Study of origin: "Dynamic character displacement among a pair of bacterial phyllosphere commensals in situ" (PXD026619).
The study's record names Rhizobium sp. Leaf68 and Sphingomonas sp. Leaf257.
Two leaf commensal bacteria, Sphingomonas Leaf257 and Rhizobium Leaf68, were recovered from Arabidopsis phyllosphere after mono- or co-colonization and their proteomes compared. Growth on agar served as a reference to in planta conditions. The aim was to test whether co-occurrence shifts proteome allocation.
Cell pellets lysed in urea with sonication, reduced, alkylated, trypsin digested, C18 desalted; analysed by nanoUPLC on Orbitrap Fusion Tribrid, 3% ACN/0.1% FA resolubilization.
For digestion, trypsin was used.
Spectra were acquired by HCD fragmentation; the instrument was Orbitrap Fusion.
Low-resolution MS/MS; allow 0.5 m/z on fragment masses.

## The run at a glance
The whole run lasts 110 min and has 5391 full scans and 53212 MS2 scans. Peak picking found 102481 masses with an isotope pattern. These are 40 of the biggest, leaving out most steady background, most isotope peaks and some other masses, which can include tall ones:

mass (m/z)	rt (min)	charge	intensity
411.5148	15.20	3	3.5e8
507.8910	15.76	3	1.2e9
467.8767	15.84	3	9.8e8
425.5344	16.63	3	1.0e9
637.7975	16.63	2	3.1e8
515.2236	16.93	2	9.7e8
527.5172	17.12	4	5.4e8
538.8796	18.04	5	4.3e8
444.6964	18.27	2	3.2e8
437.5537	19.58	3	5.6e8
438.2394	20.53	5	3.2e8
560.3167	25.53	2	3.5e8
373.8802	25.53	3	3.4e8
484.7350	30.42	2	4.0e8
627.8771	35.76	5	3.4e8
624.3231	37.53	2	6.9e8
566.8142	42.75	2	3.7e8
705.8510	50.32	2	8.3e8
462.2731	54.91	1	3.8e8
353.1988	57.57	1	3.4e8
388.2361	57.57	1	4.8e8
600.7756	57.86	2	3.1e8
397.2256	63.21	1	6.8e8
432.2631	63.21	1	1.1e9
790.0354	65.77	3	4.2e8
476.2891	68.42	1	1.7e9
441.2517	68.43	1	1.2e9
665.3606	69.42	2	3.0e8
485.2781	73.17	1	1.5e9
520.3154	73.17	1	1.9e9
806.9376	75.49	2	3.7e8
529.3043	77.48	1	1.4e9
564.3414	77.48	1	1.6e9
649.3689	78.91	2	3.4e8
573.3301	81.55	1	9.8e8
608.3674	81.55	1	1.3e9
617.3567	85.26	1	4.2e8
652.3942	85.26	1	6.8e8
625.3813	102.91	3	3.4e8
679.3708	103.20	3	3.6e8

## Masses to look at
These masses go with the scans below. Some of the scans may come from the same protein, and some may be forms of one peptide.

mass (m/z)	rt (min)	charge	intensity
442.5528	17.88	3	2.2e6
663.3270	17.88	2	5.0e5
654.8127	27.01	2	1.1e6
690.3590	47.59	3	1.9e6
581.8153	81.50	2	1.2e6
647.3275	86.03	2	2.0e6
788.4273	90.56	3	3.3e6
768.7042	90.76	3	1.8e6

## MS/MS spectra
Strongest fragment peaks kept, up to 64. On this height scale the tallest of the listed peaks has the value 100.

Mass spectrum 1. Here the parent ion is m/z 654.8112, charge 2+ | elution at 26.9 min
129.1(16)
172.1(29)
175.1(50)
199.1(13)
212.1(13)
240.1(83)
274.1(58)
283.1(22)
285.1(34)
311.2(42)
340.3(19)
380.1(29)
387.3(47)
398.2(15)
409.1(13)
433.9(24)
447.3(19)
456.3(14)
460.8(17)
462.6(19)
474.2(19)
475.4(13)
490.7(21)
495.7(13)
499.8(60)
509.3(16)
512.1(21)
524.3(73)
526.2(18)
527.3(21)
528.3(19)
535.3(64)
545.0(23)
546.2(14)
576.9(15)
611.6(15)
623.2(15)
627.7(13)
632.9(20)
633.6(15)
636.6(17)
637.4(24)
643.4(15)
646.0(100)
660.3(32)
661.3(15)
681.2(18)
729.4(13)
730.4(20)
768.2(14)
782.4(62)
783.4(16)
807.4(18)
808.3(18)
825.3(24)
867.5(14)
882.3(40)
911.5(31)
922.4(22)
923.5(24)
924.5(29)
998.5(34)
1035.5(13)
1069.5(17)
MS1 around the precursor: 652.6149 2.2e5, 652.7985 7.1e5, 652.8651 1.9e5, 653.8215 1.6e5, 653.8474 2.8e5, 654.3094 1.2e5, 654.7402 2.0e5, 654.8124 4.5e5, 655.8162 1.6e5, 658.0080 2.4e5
Peak annotations: 175.1 y(1) | 274.1 y(2) | 387.3 y(3) | 524.3 y(4) | 782.4 y(6) | 911.5 y(7) | 456.3 y(7)++ | 998.5 y(8) | 499.8 y(8)++ | 1069.5 y(9) | 535.3 y(9)++ | 240.1 b(2) | 311.2 b(3) | 398.2 b(4) | 527.3 b(5) | 922.4 b(8) | 1035.5 b(9) | 380.1 b(4)-H2O | 768.2 b(7)-NH3 | 212.1 a(2) | 283.1 a(3) | 509.3 b(5)-H2O or b(9)-H2O++ | 646.0 p-H2O++ | 783.4 y(6) isotope
Matches: {"[Gln->pyro-Glu]-QQASEEEHIVR": "99%"}
Protein: histidine kinase (HKX05_05930, A0A7Y7QUC8, Sphingomonas sanguinis)

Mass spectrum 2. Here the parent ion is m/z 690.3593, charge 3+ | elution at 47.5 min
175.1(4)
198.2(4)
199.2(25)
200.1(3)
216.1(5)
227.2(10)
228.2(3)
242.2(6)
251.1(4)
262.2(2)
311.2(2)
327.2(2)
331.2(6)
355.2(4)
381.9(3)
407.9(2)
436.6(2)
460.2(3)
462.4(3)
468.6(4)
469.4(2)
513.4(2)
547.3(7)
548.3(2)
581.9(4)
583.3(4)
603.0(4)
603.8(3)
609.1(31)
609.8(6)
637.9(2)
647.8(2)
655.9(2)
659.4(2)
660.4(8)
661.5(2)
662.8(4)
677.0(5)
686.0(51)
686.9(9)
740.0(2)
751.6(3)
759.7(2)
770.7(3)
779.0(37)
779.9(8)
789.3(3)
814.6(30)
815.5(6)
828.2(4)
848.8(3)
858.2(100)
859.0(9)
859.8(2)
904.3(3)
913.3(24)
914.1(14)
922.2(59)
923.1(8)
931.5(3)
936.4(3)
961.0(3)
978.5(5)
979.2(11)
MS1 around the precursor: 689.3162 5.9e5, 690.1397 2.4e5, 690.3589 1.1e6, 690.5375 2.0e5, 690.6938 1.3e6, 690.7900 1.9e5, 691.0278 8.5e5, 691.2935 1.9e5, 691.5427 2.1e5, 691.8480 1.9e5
Peak annotations: 175.1 y(1) | 331.2 y(3) | 460.2 y(4) | 547.3 y(5) | 660.4 y(6) | 789.3 y(7) | 931.5 y(9) | 686.0 y(13)++ | 779.0 y(15)++ | 814.6 y(16)++ | 858.2 y(17)++ | 922.2 y(18)++ | 978.5 y(19)++ | 227.2 b(2) | 355.2 b(3) | 513.4 b(5) | 609.1 y(18)-H2O+++ | 199.2 a(2) | 327.2 a(3) | 548.3 y(5) isotope | 661.5 y(6) isotope
Matches: {"ILQSAGEPRGEAAELSEVGR": "99%"}
Protein: histidine kinase (HKX05_05930, A0A7Y7QUC8, Sphingomonas sanguinis)

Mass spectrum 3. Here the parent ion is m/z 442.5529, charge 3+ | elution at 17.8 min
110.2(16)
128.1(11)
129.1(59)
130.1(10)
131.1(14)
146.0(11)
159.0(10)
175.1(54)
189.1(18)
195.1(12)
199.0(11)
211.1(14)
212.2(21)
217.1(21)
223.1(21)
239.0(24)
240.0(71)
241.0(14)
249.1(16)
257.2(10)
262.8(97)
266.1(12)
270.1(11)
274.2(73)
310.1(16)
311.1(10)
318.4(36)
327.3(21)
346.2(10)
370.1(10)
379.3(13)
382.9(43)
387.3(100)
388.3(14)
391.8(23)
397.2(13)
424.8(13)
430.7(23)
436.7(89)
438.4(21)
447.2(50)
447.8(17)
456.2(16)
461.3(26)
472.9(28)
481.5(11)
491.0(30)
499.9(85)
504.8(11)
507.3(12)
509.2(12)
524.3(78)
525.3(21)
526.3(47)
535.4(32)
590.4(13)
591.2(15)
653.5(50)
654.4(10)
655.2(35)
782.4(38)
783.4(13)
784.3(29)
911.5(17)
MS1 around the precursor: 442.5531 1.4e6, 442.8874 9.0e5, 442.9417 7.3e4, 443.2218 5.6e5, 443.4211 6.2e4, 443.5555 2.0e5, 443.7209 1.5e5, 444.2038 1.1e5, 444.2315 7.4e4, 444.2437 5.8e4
Compared with scan 1, this peptide measures about 17.03 Da heavier. The peaks in common include that scan's y(2), y(3), y(4), y(6), y(7), y(7)++, y(8)++ and y(9)++.
Peak annotations: 175.1 y(1) | 274.2 y(2) | 387.3 y(3) | 524.3 y(4) | 262.8 y(4)++ | 653.5 y(5) | 327.3 y(5)++ | 782.4 y(6) | 391.8 y(6)++ | 911.5 y(7) | 456.2 y(7)++ | 499.9 y(8)++ | 535.4 y(9)++ | 507.3 y(4)-NH3 | 310.1 b(3)-H2O | 397.2 b(4)-H2O | 784.3 b(7)-H2O | 461.3 b(8)-H2O++ | 257.2 b(2) or y(2)-NH3 | 436.7 p-H2O+++ | 110.2 Imm-H | 388.3 y(3) isotope | 525.3 y(4) isotope | 654.4 y(5) isotope | 783.4 y(6) isotope
Matches: {"QQASEEEHIVR": "99%"}
Protein: histidine kinase (HKX05_05930, A0A7Y7QUC8, Sphingomonas sanguinis)

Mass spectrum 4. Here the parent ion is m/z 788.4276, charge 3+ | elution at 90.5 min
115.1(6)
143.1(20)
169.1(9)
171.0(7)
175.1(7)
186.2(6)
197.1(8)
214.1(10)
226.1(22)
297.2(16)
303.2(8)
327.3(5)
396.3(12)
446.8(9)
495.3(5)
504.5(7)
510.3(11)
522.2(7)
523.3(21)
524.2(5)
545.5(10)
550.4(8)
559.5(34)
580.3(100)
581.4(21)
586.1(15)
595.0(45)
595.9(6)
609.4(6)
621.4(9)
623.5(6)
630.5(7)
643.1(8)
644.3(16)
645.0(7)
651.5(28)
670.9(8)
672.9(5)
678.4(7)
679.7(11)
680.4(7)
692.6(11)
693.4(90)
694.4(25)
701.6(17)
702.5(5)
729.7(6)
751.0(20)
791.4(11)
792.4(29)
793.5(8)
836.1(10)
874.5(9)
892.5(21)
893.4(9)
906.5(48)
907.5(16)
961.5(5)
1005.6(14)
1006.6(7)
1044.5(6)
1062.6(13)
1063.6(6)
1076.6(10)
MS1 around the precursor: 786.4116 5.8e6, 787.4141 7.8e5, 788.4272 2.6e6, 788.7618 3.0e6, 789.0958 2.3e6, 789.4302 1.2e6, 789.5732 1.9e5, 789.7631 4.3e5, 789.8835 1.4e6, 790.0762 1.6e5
Peak annotations: 175.1 y(1) | 303.2 y(3) | 523.3 y(5) | 580.3 y(6) | 693.4 y(7) | 792.4 y(8) | 906.5 y(9) | 1005.6 y(10) | 1076.6 y(11) | 651.5 y(13)++ | 171.0 b(2) | 791.4 b(8) | 396.3 b(8)++ | 961.5 b(10) | 1062.6 b(11) | 644.3 b(13)++ | 729.7 b(15)++ | 836.1 b(17)++ | 892.5 b(18)++ | 1044.5 b(11)-H2O | 670.9 b(14)-H2O++ | 143.1 a(2) | 524.2 y(5) isotope | 581.4 y(6) isotope | 694.4 y(7) isotope | 793.5 y(8) isotope | 907.5 y(9) isotope | 1006.6 y(10) isotope | 1063.6 b(11) isotope
Matches: {"GIPVMGHVGLTPQAVNVLGGYGAR": "99%"}
Protein: 3-methyl-2-oxobutanoate hydroxymethyltransferase (panB, A0A7Y7QUK0, Sphingomonas sanguinis)

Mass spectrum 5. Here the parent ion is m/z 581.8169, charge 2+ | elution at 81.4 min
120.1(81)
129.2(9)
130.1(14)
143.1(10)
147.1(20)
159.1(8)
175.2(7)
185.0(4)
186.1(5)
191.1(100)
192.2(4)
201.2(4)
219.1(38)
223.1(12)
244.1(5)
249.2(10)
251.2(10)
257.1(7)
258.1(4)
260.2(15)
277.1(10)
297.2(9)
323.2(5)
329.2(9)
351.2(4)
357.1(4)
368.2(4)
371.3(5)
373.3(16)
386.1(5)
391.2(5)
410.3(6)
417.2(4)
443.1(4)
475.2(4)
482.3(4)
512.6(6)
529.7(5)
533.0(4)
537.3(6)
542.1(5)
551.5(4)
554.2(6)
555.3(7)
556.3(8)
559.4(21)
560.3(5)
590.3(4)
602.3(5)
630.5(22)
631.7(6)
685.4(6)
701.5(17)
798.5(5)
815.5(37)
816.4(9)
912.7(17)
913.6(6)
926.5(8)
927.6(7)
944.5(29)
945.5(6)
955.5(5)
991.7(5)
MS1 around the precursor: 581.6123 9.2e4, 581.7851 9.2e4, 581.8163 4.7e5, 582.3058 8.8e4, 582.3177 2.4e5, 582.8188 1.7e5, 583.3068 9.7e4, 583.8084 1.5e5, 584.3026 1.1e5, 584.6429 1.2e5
Peak annotations: 147.1 y(1) | 260.2 y(2) | 373.3 y(3) | 559.4 y(4) | 630.5 y(5) | 701.5 y(6) | 351.2 y(6)++ | 815.5 y(7) | 944.5 y(8) | 219.1 b(2) | 130.1 y(1)-NH3 | 798.5 y(7)-NH3 | 926.5 y(8)-H2O | 201.2 b(2)-H2O | 191.1 a(2) | 120.1 Imm-F | 159.1 Imm-W | 560.3 y(4) isotope | 816.4 y(7) isotope | 945.5 y(8) isotope
Matches: {"AFENAAWLLK": "99%"}
Protein: 3-methyl-2-oxobutanoate hydroxymethyltransferase (panB, A0A7Y7QUK0, Sphingomonas sanguinis)

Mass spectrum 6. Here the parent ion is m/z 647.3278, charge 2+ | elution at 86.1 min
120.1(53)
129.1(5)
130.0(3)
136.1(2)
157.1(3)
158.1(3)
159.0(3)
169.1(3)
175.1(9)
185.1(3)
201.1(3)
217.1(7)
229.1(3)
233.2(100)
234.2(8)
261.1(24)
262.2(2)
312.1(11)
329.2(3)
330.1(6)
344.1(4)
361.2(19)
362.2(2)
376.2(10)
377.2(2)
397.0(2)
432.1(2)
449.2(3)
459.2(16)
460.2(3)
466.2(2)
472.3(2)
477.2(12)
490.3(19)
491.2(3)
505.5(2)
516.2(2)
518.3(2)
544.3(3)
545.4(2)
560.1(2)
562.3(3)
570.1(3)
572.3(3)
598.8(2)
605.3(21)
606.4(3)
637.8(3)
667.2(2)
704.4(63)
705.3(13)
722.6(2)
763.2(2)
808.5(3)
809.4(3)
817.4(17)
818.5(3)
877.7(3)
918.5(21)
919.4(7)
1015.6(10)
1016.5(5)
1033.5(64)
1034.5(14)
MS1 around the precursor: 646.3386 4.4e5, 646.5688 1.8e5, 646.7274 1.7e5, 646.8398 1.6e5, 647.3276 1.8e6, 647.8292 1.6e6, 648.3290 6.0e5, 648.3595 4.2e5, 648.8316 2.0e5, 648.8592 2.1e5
Peak annotations: 175.1 y(1) | 361.2 y(2) | 490.3 y(3) | 605.3 y(4) | 704.4 y(5) | 817.4 y(6) | 918.5 y(7) | 1033.5 y(8) | 261.1 b(2) | 376.2 b(3) | 477.2 b(4) | 157.1 y(1)-H2O | 472.3 y(3)-H2O | 1015.6 y(8)-H2O | 459.2 b(4)-H2O | 572.3 b(5)-H2O | 233.2 a(2) | 449.2 a(4) | 562.3 a(5) | 159.0 Imm-W | 362.2 y(2) isotope | 377.2 b(3) isotope | 460.2 b(4)-H2O isotope | 491.2 y(3) isotope | 606.4 y(4) isotope | 705.3 y(5) isotope | 818.5 y(6) isotope | 919.4 y(7) isotope | 1034.5 y(8) isotope
Matches: {"FIDTIVDEWR": "99%"}
Protein: histidine kinase (HKX05_05930, A0A7Y7QUC8, Sphingomonas sanguinis)

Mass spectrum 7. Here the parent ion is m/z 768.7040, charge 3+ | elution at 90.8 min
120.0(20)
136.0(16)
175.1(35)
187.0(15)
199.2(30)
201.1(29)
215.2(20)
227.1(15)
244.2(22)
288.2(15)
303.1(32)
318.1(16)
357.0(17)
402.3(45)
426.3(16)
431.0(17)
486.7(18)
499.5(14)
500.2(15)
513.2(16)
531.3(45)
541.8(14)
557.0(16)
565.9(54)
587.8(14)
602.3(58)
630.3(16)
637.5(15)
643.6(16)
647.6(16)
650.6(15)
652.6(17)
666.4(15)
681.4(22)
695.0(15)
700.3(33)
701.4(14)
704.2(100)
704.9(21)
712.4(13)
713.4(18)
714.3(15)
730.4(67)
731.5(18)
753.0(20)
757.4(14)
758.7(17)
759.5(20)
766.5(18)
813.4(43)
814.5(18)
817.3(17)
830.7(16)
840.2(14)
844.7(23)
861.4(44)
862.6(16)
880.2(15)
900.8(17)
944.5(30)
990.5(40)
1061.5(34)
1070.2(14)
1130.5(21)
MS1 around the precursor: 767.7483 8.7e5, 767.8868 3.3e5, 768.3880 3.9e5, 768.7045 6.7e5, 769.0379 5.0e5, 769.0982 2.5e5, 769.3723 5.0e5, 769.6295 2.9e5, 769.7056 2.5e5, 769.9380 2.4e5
Peak annotations: 175.1 y(1) | 303.1 y(2) | 402.3 y(3) | 531.3 y(4) | 602.3 y(5) | 730.4 y(6) | 861.4 y(7) | 990.5 y(8) | 1061.5 y(9) | 587.8 y(10)++ | 652.6 y(11)++ | 500.2 b(4) | 700.3 b(6) | 813.4 b(7) | 944.5 b(8) | 1130.5 b(10) | 565.9 b(10)++ | 712.4 y(6)-H2O | 557.0 b(10)-H2O++ | 713.4 y(6)-NH3 or b(13)-H2O++ | 701.4 b(6) isotope | 731.5 y(6) isotope | 814.5 b(7) isotope | 862.6 y(7) isotope
Matches: {"LRDDAELMGEIAEMQAEVQR": "99%"}
Protein: histidine kinase (HKX05_05930, A0A7Y7QUC8, Sphingomonas sanguinis)

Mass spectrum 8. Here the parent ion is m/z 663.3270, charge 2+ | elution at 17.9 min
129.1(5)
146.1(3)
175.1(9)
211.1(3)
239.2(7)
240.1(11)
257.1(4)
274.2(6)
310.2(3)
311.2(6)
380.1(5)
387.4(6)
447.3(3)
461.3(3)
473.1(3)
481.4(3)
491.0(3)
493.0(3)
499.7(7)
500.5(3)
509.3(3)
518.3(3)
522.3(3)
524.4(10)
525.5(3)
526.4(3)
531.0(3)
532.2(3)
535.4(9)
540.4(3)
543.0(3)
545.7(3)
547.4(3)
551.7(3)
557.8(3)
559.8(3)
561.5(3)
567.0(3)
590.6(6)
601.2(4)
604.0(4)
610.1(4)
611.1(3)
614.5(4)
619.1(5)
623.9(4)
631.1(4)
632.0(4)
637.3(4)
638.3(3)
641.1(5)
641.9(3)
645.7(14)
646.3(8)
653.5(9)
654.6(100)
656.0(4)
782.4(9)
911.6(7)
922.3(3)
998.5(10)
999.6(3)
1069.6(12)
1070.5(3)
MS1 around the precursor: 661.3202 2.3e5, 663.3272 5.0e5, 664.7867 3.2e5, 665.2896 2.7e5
Same neutral mass as scan 3, at another charge and at about the same time. The peaks in common include scan 3's y(1), y(2), y(3), y(4), y(5), y(6), y(7) and y(9)++.
Peak annotations: 175.1 y(1) | 274.2 y(2) | 387.4 y(3) | 524.4 y(4) | 653.5 y(5) | 782.4 y(6) | 911.6 y(7) | 998.5 y(8) | 1069.6 y(9) | 535.4 y(9)++ | 257.1 b(2) | 239.2 b(2)-H2O | 240.1 b(2)-NH3 | 310.2 b(3)-H2O | 311.2 b(3)-NH3 | 922.3 b(8)-NH3 | 654.6 p-H2O++ | 525.5 y(4) isotope | 999.6 y(8) isotope | 1070.5 y(9) isotope
Matches: {"QQASEEEHIVR": "99%"}
Protein: histidine kinase (HKX05_05930, A0A7Y7QUC8, Sphingomonas sanguinis)

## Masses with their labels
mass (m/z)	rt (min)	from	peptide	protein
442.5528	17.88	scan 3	QQASEEEHIVR	histidine kinase (A0A7Y7QUC8)
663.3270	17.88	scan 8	QQASEEEHIVR	histidine kinase (A0A7Y7QUC8)
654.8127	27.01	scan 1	[Gln->pyro-Glu]-QQASEEEHIVR	histidine kinase (A0A7Y7QUC8)
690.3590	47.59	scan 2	ILQSAGEPRGEAAELSEVGR	histidine kinase (A0A7Y7QUC8)
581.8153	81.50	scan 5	AFENAAWLLK	panB
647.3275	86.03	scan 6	FIDTIVDEWR	histidine kinase (A0A7Y7QUC8)
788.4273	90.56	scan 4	GIPVMGHVGLTPQAVNVLGGYGAR	panB
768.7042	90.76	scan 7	LRDDAELMGEIAEMQAEVQR	histidine kinase (A0A7Y7QUC8)

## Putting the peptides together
- Scans 1, 2, 3, 6, 7 and 8: 4 peptides of histidine kinase (HKX05_05930, A0A7Y7QUC8, Sphingomonas sanguinis). These scans cover residues 195-205, 237-256 and 264-293 of its 424 residues.
- Scans 4 and 5: 2 peptides of 3-methyl-2-oxobutanoate hydroxymethyltransferase (panB, A0A7Y7QUK0, Sphingomonas sanguinis). These scans cover residues 115-124 and 150-173 of its 288 residues.